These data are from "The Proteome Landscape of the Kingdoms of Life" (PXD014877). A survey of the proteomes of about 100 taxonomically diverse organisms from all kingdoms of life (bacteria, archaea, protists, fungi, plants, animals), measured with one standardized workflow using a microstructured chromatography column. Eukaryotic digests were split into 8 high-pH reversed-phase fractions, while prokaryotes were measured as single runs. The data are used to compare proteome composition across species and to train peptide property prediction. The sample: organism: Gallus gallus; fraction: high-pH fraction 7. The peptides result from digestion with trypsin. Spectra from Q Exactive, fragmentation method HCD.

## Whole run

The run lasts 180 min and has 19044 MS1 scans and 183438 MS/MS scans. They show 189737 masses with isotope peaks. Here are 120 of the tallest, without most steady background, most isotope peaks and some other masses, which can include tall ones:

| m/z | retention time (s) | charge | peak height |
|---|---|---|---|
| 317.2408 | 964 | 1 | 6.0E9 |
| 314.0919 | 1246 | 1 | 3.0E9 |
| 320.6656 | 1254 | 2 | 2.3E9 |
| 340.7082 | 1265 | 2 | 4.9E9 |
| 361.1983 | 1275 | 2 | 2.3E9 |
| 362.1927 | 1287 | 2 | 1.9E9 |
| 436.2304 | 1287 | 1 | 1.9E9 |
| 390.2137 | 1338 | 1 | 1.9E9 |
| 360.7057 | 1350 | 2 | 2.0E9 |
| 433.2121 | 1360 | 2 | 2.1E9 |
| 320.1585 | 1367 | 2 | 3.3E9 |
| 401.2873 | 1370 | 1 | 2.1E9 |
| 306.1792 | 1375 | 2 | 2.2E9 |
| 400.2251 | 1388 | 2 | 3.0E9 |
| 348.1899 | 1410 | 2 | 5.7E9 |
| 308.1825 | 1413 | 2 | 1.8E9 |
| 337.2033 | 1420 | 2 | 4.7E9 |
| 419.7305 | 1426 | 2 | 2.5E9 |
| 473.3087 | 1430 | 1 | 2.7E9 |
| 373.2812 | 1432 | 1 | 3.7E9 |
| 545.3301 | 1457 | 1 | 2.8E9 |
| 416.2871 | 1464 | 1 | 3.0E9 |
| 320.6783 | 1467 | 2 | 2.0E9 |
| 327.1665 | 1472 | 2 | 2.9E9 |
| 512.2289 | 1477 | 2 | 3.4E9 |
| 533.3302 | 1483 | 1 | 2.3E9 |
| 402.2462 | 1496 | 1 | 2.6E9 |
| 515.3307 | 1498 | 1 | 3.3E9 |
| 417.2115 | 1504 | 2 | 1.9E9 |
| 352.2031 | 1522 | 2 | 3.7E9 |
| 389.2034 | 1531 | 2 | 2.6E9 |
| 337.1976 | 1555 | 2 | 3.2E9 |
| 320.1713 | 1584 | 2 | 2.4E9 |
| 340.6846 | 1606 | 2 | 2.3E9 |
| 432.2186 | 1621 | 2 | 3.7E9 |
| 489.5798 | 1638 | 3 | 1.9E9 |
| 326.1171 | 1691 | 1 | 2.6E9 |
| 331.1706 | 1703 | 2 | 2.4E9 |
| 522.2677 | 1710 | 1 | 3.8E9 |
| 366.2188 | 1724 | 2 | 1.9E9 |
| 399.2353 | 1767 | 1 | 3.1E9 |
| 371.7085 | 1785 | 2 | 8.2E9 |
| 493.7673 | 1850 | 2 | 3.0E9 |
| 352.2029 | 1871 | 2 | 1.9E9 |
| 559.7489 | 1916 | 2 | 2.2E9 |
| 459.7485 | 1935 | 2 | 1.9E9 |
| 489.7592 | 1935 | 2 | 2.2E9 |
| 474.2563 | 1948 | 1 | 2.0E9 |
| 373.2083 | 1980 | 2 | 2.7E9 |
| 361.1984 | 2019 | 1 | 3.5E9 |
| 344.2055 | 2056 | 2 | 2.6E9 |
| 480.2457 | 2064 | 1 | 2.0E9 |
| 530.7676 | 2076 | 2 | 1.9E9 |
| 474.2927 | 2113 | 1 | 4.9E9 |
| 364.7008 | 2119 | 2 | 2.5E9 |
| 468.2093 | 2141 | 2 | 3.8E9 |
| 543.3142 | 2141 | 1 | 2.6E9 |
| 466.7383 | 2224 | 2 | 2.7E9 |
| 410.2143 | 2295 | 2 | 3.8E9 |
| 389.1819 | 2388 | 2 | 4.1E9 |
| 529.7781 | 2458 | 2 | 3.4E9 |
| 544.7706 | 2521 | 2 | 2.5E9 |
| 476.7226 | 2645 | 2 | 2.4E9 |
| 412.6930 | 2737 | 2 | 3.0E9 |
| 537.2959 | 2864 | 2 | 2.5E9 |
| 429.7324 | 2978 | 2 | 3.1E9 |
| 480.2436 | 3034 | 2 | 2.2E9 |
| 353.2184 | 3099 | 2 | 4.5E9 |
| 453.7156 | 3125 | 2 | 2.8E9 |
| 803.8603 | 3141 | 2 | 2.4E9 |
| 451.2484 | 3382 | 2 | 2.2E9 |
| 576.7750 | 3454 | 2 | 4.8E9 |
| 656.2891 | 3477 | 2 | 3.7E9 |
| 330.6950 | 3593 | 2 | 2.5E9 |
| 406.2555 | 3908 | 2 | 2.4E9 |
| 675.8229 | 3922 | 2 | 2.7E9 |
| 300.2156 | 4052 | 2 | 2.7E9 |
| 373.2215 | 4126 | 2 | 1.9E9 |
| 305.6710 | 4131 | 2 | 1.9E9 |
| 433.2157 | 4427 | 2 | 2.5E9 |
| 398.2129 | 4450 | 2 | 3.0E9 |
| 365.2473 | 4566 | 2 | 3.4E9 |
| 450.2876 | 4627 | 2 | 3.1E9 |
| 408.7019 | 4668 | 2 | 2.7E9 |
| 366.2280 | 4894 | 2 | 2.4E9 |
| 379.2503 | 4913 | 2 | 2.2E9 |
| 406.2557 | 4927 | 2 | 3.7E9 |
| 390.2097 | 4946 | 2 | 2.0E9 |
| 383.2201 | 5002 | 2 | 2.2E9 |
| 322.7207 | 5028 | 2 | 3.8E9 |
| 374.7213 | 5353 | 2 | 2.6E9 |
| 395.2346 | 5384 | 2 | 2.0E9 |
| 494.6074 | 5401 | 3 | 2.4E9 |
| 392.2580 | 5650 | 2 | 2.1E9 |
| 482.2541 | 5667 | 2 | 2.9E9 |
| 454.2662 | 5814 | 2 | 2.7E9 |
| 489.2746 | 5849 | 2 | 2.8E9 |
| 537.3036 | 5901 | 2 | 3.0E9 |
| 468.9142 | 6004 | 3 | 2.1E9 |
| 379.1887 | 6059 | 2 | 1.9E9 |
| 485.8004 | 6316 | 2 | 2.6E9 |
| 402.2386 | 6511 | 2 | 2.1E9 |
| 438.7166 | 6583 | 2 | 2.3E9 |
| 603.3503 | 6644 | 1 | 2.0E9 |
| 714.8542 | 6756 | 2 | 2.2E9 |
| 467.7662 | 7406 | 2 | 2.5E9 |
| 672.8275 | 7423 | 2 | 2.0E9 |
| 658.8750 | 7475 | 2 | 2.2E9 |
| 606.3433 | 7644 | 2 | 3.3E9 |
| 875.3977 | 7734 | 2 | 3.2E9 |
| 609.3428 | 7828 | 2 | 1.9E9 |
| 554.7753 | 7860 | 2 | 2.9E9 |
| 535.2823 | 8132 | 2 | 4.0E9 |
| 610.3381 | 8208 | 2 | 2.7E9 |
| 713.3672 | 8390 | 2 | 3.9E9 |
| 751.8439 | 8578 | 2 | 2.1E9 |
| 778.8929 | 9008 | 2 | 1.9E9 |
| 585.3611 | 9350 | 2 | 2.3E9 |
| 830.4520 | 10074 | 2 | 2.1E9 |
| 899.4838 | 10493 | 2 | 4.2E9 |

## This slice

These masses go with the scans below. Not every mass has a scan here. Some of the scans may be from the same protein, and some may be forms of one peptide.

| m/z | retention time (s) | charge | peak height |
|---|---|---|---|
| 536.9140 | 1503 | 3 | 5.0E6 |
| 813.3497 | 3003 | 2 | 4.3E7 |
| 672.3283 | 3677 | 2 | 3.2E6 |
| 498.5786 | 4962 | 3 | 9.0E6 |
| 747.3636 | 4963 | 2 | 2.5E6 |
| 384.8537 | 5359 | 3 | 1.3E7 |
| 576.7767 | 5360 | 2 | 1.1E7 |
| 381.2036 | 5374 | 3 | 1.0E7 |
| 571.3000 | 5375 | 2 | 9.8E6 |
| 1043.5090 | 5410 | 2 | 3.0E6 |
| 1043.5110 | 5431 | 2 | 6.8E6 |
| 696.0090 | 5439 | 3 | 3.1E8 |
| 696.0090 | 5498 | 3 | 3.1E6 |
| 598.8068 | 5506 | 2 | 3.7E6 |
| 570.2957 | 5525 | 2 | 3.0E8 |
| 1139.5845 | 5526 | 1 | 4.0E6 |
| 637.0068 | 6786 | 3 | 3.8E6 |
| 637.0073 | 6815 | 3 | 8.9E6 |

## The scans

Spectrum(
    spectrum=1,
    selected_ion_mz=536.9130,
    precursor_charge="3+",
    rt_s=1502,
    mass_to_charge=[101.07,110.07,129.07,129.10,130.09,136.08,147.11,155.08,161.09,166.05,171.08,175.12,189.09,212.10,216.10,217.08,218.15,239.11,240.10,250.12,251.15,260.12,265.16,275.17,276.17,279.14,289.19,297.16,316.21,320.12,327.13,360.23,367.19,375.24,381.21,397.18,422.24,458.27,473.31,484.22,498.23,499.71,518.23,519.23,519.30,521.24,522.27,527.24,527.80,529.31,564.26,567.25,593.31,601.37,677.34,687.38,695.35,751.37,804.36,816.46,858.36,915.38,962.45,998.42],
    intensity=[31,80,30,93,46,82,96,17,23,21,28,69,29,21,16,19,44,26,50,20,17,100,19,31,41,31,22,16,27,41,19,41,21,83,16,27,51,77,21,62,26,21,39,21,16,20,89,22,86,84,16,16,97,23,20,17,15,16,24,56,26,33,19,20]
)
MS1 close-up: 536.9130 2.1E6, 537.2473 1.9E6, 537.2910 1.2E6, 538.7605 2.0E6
Call: TSAHTSTGDGTAM(+15.99)VTR 0.99
Peak assignments: 175.12 is y1, 276.17 is y2, 375.24 is y3, 522.27 is y4, 593.31 is y5, 297.16 is y5 2+, 751.37 is y7, 189.09 is b2, 260.12 is b3, 397.18 is b4, 498.23 is b5, 858.36 is b9, 915.38 is b10, 458.27 is y4-CH4SO, 529.31 is y5-CH4SO, 265.16 is y5-CH4SO 2+, 687.38 is y7-CH4SO, 367.19 is y7-H2O 2+, 171.08 is b2-H2O, 567.25 is b6-H2O, 998.42 is b11-H2O, 499.71 is b11-H2O 2+, 161.09 is a2, 110.07 is imm. H

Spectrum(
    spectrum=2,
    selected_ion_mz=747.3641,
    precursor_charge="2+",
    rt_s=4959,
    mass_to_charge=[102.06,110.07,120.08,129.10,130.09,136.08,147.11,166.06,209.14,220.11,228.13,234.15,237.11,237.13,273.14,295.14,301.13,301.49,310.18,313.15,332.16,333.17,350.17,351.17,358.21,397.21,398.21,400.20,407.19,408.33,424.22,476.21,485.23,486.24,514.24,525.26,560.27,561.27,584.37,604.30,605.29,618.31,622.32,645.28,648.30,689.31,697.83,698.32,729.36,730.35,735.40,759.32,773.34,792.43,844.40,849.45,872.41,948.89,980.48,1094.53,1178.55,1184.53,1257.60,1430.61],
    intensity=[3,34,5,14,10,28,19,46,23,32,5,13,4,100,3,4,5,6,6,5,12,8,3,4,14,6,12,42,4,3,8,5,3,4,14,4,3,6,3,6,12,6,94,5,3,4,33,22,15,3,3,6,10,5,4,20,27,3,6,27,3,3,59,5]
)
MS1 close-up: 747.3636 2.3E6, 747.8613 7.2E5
Call: VHYNMGGIPTNYK 0.99
Peak assignments: 147.11 is y1, 310.18 is y2, 424.22 is y3, 525.26 is y4, 622.32 is y5, 735.40 is y6, 792.43 is y7, 849.45 is y8, 980.48 is y9, 1094.53 is y10, 1257.60 is y11, 697.83 is y12 2+, 237.13 is b2, 400.20 is b3, 514.24 is b4, 645.28 is b5, 759.32 is b7, 872.41 is b8, 485.23 is b9 2+, 1184.53 is b11, 129.10 is y1-H2O, 130.09 is y1-NH3, 407.19 is y3-NH3, 604.30 is y5-H2O, 605.29 is y5-NH3, 689.31 is y12-NH3 2+, 209.14 is a2, 486.24 is a4, 228.13 is int(GGI), 273.14 is int(HY-CO), 295.14 is int(PTN-H2O), 301.13 is int(HY), 313.15 is int(PTN), 476.21 is int(PTNY), 110.07 is imm. H, 136.08 is imm. Y

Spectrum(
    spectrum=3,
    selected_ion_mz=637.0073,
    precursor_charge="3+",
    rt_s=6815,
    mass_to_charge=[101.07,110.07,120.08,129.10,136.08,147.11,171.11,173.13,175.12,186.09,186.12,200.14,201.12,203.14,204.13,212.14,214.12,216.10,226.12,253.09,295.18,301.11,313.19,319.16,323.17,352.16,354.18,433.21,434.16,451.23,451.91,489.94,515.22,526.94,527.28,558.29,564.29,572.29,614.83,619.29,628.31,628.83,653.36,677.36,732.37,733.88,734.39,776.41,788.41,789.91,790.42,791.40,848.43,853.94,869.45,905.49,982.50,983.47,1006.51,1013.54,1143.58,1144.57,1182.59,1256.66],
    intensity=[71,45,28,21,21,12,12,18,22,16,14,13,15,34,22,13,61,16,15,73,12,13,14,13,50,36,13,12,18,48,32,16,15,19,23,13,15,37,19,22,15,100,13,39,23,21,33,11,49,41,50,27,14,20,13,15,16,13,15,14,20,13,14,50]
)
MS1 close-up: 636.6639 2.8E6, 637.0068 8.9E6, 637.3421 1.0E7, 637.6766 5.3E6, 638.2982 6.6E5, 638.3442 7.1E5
Call: DHVYLQLHHLPPQQLA 0.99
Peak assignments: 203.14 is y2, 653.36 is y6, 253.09 is b2, 352.16 is b3, 515.22 is b4, 628.31 is b5, 869.45 is b7, 1006.51 is b8, 1143.58 is b9, 572.29 is b9 2+, 1256.66 is b10, 628.83 is b10 2+, 677.36 is b11 2+, 789.91 is b13 2+, 853.94 is b14 2+, 313.19 is y3-H2O, 323.17 is int(PPQ), 354.18 is int(PQQ), 451.23 is int(PPQQ), 101.07 is imm. Q, 110.07 is imm. H, 136.08 is imm. Y, 790.42 is b13 2+ 13C

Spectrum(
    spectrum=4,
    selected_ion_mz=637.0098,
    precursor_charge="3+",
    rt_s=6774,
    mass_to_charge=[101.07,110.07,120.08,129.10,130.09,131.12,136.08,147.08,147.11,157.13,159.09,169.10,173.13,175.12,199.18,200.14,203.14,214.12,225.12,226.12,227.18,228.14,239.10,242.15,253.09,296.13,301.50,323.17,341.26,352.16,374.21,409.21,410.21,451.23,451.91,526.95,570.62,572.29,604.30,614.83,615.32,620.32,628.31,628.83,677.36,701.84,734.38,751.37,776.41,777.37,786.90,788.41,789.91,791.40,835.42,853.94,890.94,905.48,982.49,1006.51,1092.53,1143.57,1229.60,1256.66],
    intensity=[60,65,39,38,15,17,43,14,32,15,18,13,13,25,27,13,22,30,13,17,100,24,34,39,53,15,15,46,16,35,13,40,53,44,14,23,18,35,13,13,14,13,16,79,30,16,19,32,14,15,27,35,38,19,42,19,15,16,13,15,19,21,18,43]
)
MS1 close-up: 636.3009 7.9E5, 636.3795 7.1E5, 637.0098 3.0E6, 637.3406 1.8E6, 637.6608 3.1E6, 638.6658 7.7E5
Same precursor as scan 3. The peaks in common include that scan's b9, b9 2+, b10, b10 2+, b11 2+, b13 2+, b14 2+ and y2.
Call: DHVYLQLHHLPPQQLA 0.99
Peak assignments: 203.14 is y2, 253.09 is b2, 352.16 is b3, 628.31 is b5, 1006.51 is b8, 1143.57 is b9, 572.29 is b9 2+, 1256.66 is b10, 628.83 is b10 2+, 677.36 is b11 2+, 789.91 is b13 2+, 853.94 is b14 2+, 620.32 is b10-NH3 2+, 323.17 is int(PPQ), 451.23 is int(PPQQ), 101.07 is imm. Q, 110.07 is imm. H, 136.08 is imm. Y

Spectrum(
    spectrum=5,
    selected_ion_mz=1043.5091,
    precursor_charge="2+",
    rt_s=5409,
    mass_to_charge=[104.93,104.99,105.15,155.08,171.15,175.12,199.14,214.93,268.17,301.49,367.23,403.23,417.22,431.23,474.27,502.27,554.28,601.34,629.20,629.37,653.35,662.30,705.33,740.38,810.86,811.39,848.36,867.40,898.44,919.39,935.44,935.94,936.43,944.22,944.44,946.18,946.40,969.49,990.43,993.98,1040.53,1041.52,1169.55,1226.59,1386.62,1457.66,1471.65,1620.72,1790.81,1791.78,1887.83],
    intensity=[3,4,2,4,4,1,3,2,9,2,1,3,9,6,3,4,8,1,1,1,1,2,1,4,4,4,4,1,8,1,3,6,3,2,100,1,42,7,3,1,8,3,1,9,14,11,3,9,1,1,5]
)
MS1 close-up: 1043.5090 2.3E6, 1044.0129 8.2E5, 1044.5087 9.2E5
Call: VVPGLYAC(+57.02)GEAASASVHGANR 0.99
Peak assignments: 175.12 is y1, 417.22 is y4, 554.28 is y5, 653.35 is y6, 740.38 is y7, 898.44 is y9, 969.49 is y10, 1040.53 is y11, 1169.55 is y12, 1226.59 is y13, 1386.62 is y14, 1457.66 is y15, 1620.72 is y16, 810.86 is y16 2+, 867.40 is y17 2+, 1790.81 is y18, 944.44 is y19 2+, 993.98 is y20 2+, 199.14 is b2, 629.37 is b6, 935.44 is y19-H2O 2+, 935.94 is y19-NH3 2+, 171.15 is a2, 155.08 is int(PG), 268.17 is int(PGL), 367.23 is int(VPGL), 431.23 is int(PGLY), 502.27 is int(PGLYA), 662.30 is int(PGLYAC(+57.02))

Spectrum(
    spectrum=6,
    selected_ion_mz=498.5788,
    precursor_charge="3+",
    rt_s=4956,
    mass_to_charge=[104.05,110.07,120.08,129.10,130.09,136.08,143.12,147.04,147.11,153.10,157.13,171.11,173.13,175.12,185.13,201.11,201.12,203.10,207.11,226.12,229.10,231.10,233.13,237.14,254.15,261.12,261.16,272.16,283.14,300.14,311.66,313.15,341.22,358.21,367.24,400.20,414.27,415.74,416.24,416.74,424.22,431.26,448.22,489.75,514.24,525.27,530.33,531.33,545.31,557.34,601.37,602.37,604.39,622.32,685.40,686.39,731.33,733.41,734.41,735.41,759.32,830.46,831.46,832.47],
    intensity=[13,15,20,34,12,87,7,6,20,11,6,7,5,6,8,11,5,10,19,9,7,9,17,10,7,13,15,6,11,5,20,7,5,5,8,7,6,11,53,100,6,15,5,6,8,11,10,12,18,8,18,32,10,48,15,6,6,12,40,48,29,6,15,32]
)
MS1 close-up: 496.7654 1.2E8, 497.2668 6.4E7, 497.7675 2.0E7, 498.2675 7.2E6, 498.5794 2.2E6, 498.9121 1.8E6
Same neutral mass as scan 2, at another charge and at about the same time. Recurring here: that scan's b3, b4, b7, y1, y3, y4, y5 and y6.
Call: VHYNMGGIPTNYK 0.99
Peak assignments: 147.11 is y1, 424.22 is y3, 525.27 is y4, 622.32 is y5, 311.66 is y5 2+, 735.41 is y6, 237.14 is b2, 400.20 is b3, 514.24 is b4, 759.32 is b7, 129.10 is y1-H2O, 130.09 is y1-NH3, 731.33 is a7, 313.15 is int(PTN), 104.05 is imm. M, 110.07 is imm. H, 136.08 is imm. Y

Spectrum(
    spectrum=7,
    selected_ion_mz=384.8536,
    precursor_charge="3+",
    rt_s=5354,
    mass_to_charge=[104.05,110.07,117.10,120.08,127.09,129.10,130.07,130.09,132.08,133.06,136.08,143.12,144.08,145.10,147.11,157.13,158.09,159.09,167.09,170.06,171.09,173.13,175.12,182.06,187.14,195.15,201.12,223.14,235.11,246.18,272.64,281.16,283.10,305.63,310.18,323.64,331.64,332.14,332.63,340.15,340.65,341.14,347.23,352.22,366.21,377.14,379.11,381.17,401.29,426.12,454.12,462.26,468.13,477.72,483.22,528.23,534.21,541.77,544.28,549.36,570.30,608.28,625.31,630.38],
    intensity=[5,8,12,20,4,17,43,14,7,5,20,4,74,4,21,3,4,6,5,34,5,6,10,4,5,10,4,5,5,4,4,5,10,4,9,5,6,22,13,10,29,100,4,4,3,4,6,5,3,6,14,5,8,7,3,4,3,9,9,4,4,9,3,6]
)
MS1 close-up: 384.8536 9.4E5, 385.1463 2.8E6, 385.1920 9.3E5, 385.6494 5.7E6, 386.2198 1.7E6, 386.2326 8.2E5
Call: WH(+57.02)FYDTVK 0.45; or (+57.02)-WHFYDTVK 0.30; or something unlisted 0.25
The doubt is over which residue is modified.
Peak assignments (first sequence): 147.11 is y1, 246.18 is y2, 347.23 is y3, 462.26 is y4, 381.17 is b2, 528.23 is b3, 129.10 is y1-H2O, 130.09 is y1-NH3, 110.07 is imm. H, 120.08 is imm. F, 136.08 is imm. Y, 159.09 is imm. W

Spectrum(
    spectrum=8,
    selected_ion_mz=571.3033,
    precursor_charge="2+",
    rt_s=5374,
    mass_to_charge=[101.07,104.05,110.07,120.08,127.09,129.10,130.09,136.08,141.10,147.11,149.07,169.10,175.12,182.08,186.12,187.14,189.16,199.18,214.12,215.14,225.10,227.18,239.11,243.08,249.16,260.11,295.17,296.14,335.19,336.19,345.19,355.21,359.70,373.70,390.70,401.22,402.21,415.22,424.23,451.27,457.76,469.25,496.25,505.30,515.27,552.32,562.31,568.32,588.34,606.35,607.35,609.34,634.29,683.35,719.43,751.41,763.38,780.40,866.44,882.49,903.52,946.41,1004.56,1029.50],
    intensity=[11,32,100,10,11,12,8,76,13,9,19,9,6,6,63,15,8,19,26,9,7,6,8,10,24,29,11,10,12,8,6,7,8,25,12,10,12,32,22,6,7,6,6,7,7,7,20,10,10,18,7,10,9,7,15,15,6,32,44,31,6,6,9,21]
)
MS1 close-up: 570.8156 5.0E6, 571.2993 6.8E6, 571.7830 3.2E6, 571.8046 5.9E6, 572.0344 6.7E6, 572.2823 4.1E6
Call: TGHSLLHTLY 0.99
Peak assignments: 182.08 is y1, 295.17 is y2, 296.14 is b3, 496.25 is b5, 609.34 is b6, 373.70 is b7 2+, 424.23 is b8 2+, 515.27 is y4-H2O, 415.22 is b8-H2O 2+, 451.27 is int(HSLL), 110.07 is imm. H, 136.08 is imm. Y

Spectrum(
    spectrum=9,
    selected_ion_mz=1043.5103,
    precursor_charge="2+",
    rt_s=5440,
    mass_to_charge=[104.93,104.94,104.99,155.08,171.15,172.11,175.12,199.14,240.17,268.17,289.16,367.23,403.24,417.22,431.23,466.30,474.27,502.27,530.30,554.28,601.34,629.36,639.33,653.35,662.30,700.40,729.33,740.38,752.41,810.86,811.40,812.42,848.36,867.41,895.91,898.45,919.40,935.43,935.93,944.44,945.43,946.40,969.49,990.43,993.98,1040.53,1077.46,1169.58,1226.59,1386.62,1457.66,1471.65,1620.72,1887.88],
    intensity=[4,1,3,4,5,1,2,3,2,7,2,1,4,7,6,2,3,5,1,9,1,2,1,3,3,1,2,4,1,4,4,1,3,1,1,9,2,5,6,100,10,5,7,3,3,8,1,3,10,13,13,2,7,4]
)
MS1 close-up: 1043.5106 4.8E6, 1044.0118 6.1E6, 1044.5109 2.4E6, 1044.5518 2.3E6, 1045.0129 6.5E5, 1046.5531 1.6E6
The same precursor as scan 5. The peaks in common include scan 5's y13, y14, y15, y16, y16 2+, y17 2+, y19 2+ and y20 2+.
Call: VVPGLYAC(+57.02)GEAASASVHGANR 0.99
Peak assignments: 175.12 is y1, 289.16 is y2, 417.22 is y4, 554.28 is y5, 653.35 is y6, 740.38 is y7, 898.45 is y9, 969.49 is y10, 1040.53 is y11, 1169.58 is y12, 1226.59 is y13, 1386.62 is y14, 1457.66 is y15, 729.33 is y15 2+, 1620.72 is y16, 810.86 is y16 2+, 867.41 is y17 2+, 895.91 is y18 2+, 1887.88 is y19, 944.44 is y19 2+, 993.98 is y20 2+, 199.14 is b2, 466.30 is b5, 700.40 is b7, 935.43 is y19-H2O 2+, 935.93 is y19-NH3 2+, 171.15 is a2, 155.08 is int(PG), 268.17 is int(PGL), 367.23 is int(VPGL), 431.23 is int(PGLY), 502.27 is int(PGLYA), 662.30 is int(PGLYAC(+57.02))

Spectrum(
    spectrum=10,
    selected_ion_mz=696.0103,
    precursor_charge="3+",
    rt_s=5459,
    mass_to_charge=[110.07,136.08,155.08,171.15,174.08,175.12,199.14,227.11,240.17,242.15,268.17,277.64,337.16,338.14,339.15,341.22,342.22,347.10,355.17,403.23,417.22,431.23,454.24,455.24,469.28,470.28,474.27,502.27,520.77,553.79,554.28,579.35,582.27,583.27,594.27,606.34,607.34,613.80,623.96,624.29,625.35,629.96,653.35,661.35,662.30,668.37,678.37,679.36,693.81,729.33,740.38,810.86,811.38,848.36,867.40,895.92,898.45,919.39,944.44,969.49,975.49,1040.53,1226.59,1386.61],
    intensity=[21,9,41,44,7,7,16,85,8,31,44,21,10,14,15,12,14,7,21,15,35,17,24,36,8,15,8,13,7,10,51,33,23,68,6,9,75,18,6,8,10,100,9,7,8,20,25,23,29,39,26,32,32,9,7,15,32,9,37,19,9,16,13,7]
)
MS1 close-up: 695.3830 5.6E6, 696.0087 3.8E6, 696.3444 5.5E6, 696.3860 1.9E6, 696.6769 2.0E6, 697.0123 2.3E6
The same neutral mass as scan 9, at another charge and at about the same time. Shared peaks include that scan's y11, y13, y14, y15 2+, y16 2+, y17 2+, y18 2+ and y19 2+.
Call: VVPGLYAC(+57.02)GEAASASVHGANR 0.99
Peak assignments: 175.12 is y1, 417.22 is y4, 554.28 is y5, 277.64 is y5 2+, 653.35 is y6, 740.38 is y7, 898.45 is y9, 969.49 is y10, 1040.53 is y11, 520.77 is y11 2+, 1226.59 is y13, 613.80 is y13 2+, 1386.61 is y14, 693.81 is y14 2+, 729.33 is y15 2+, 810.86 is y16 2+, 867.40 is y17 2+, 895.92 is y18 2+, 944.44 is y19 2+, 629.96 is y19 3+, 199.14 is b2, 171.15 is a2, 268.17 is int(PGL), 347.10 is int(C(+57.02)GE), 431.23 is int(PGLY), 502.27 is int(PGLYA), 662.30 is int(PGLYAC(+57.02)), 110.07 is imm. H, 136.08 is imm. Y

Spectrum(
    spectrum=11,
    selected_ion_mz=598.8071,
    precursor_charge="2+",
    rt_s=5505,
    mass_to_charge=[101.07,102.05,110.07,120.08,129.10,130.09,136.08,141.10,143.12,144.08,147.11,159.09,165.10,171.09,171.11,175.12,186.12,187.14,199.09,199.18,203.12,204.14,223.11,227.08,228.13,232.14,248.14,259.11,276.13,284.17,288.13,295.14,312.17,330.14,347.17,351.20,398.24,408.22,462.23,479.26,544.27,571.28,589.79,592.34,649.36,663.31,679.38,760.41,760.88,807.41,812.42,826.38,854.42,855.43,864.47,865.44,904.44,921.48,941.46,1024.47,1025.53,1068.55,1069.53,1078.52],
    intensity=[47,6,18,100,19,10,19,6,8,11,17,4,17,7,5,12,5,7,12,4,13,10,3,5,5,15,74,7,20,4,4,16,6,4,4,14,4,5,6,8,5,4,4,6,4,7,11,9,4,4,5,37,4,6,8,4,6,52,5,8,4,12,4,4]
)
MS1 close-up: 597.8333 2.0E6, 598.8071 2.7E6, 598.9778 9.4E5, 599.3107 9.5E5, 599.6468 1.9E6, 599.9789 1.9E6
Call: (+57.02)-AFGGQSLQFGK 0.65; or something unlisted 0.35
Peak assignments: 147.11 is y1, 204.14 is y2, 351.20 is y3, 479.26 is y4, 679.38 is y6, 921.48 is y9, 1068.55 is y10, 276.13 is b2, 129.10 is y1-H2O, 130.09 is y1-NH3, 186.12 is y2-H2O, 462.23 is y4-NH3, 101.07 is a1, 248.14 is a2, 330.14 is int(GGQS), 120.08 is imm. F

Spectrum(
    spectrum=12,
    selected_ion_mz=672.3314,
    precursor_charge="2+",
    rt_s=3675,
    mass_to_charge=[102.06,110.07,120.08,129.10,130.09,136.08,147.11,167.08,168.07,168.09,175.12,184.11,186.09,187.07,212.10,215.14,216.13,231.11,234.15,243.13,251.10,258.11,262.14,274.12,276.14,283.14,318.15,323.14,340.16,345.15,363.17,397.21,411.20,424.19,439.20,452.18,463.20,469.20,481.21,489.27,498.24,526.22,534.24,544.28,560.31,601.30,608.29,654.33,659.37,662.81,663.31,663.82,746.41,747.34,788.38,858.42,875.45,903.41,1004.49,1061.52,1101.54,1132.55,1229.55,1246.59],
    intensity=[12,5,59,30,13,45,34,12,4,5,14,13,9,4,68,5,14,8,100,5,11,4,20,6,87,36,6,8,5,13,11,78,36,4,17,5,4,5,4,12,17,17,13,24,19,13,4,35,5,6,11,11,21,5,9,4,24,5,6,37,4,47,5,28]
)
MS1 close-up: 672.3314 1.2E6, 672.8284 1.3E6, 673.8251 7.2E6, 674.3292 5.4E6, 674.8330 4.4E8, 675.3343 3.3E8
Call: PNAGEESVANLDK 0.90
Peak assignments: 147.11 is y1, 262.14 is y2, 489.27 is y4, 560.31 is y5, 659.37 is y6, 746.41 is y7, 875.45 is y8, 1004.49 is y9, 1061.52 is y10, 1132.55 is y11, 1246.59 is y12, 212.10 is b2, 283.14 is b3, 340.16 is b4, 469.20 is b5, 129.10 is y1-H2O, 130.09 is y1-NH3, 858.42 is y8-NH3, 1229.55 is y12-NH3, 323.14 is b4-NH3, 452.18 is b5-NH3, 184.11 is a2, 663.82 is precursor-NH3 2+, 258.11 is int(AGE), 102.06 is imm. E

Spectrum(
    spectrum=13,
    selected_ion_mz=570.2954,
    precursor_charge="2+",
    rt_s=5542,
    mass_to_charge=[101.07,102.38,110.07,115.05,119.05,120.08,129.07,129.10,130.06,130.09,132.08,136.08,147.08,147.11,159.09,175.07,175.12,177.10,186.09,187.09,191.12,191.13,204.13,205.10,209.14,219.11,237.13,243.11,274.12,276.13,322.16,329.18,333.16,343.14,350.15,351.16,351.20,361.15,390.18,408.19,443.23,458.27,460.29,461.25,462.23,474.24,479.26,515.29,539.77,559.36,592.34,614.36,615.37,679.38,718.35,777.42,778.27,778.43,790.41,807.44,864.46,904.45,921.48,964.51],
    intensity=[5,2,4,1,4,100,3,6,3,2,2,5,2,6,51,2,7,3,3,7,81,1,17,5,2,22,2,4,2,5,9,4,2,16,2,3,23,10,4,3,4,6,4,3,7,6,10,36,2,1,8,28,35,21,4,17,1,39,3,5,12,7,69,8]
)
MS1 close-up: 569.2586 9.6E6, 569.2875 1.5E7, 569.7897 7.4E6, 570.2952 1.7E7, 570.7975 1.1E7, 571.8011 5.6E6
Call: AFGGQSLQFGK 0.99
Peak assignments: 147.11 is y1, 204.13 is y2, 351.20 is y3, 479.26 is y4, 592.34 is y5, 679.38 is y6, 807.44 is y7, 864.46 is y8, 921.48 is y9, 461.25 is y9 2+, 219.11 is b2, 276.13 is b3, 333.16 is b4, 129.10 is y1-H2O, 130.09 is y1-NH3, 462.23 is y4-NH3, 790.41 is y7-NH3, 904.45 is y9-NH3, 191.12 is a2, 115.05 is int(GG), 177.10 is int(FG-CO), 186.09 is int(GQ), 205.10 is int(FG), 243.11 is int(GGQ), 329.18 is int(QSL), 390.18 is int(FGGQ), 101.07 is imm. Q, 120.08 is imm. F
Another precursor seems to contribute: SSWYVGPVSR, 2+, precursor 569.29. Ions: 175.07 is b2, 175.12 is y1, 361.15 is b3, 458.27 is y4, 515.29 is y5, 614.36 is y6, 777.42 is y7

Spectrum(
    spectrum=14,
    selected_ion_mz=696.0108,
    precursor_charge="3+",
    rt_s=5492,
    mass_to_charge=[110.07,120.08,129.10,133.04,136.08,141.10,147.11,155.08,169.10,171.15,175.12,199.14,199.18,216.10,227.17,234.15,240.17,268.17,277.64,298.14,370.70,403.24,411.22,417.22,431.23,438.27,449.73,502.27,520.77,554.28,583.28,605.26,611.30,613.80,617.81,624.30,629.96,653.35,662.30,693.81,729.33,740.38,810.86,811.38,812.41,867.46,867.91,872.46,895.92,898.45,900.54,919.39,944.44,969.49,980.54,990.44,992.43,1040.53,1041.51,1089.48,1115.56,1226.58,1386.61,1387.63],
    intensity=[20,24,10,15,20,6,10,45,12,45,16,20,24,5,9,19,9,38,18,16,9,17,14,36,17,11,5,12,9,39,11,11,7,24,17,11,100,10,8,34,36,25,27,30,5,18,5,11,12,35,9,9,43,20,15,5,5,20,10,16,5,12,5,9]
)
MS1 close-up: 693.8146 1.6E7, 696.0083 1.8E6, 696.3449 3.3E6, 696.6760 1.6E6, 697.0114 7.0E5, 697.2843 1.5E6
The same precursor as scan 10. Recurring here: that scan's y13 2+, y14, y14 2+, y15 2+, y16 2+, y18 2+, y19 2+ and y19 3+.
Call: VVPGLYAC(+57.02)GEAASASVHGANR 0.99
Peak assignments: 175.12 is y1, 417.22 is y4, 554.28 is y5, 277.64 is y5 2+, 653.35 is y6, 740.38 is y7, 370.70 is y7 2+, 898.45 is y9, 449.73 is y9 2+, 969.49 is y10, 1040.53 is y11, 520.77 is y11 2+, 1226.58 is y13, 613.80 is y13 2+, 1386.61 is y14, 693.81 is y14 2+, 729.33 is y15 2+, 810.86 is y16 2+, 895.92 is y18 2+, 944.44 is y19 2+, 629.96 is y19 3+, 199.14 is b2, 171.15 is a2, 155.08 is int(PG), 268.17 is int(PGL), 431.23 is int(PGLY), 502.27 is int(PGLYA), 662.30 is int(PGLYAC(+57.02)), 110.07 is imm. H, 133.04 is imm. C(cam), 136.08 is imm. Y

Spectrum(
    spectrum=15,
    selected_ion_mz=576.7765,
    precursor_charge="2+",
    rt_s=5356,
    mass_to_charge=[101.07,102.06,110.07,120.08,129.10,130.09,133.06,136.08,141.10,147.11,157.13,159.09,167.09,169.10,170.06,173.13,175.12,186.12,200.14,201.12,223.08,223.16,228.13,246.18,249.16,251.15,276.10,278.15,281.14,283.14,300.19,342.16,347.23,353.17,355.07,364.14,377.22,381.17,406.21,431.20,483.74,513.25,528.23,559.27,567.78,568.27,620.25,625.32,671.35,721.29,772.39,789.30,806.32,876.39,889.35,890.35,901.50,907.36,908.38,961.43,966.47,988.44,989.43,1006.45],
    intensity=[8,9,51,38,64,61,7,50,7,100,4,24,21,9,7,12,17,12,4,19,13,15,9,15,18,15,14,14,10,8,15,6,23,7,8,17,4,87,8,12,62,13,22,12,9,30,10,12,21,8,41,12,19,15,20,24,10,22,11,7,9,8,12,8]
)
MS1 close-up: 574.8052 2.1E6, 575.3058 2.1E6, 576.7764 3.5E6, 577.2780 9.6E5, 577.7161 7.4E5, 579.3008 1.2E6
Call: WH(+57.02)FYDTVK 0.90
Peak assignments: 147.11 is y1, 246.18 is y2, 347.23 is y3, 625.32 is y5, 772.39 is y6, 966.47 is y7, 483.74 is y7 2+, 381.17 is b2, 528.23 is b3, 806.32 is b5, 907.36 is b6, 1006.45 is b7, 129.10 is y1-H2O, 130.09 is y1-NH3, 889.35 is b6-H2O, 988.44 is b7-H2O, 353.17 is a2, 567.78 is precursor-H2O 2+, 568.27 is precursor-NH3 2+, 173.13 is int(TV-CO), 201.12 is int(TV), 342.16 is int(H(+57.02)F), 620.25 is int(H(+57.02)FYD), 110.07 is imm. H, 120.08 is imm. F, 136.08 is imm. Y, 159.09 is imm. W

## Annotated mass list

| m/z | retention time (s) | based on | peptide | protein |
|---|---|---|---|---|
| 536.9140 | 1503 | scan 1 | TSAHTSTGDGTAM(+15.99)VTR | SDHA |
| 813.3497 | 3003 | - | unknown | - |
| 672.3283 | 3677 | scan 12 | PNAGEESVANLDK | SDHA |
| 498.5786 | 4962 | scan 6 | VHYNMGGIPTNYK | SDHA |
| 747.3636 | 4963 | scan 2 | VHYNMGGIPTNYK | SDHA |
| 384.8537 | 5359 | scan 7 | WH(+57.02)FYDTVK (only a guess) | SDHA (or a close relative), if the peptide is right |
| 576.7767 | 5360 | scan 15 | WH(+57.02)FYDTVK | SDHA (or a close relative) |
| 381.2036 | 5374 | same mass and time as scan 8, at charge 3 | TGHSLLHTLY | SDHA (or a close relative) |
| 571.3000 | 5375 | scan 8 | TGHSLLHTLY | SDHA (or a close relative) |
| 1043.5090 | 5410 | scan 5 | VVPGLYAC(+57.02)GEAASASVHGANR | SDHA |
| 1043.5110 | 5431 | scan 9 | VVPGLYAC(+57.02)GEAASASVHGANR | SDHA |
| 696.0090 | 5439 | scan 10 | VVPGLYAC(+57.02)GEAASASVHGANR | SDHA |
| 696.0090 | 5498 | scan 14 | VVPGLYAC(+57.02)GEAASASVHGANR | SDHA |
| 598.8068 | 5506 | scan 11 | (+57.02)-AFGGQSLQFGK (uncertain) | SDHA, if the peptide is right |
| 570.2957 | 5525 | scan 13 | AFGGQSLQFGK | SDHA |
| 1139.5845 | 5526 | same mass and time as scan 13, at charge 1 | AFGGQSLQFGK | SDHA |
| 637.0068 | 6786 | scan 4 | DHVYLQLHHLPPQQLA | SDHA |
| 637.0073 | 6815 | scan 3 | DHVYLQLHHLPPQQLA | SDHA |

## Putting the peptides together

- Scans 1, 2, 3, 4, 5, 6, 8, 9, 10, 12, 13, 14 and 15: 8 peptides of Succinate dehydrogenase [ubiquinone] flavoprotein subunit, mitochondrial (SDHA, Q9YHT1). These scans cover residues 122-129, 173-183, 197-206, 268-283, 363-378, 407-419, 432-452 and 487-499 of its 665 residues. 2 of the peptides could also come from a close relative. Scans 7 and 11 may belong here too.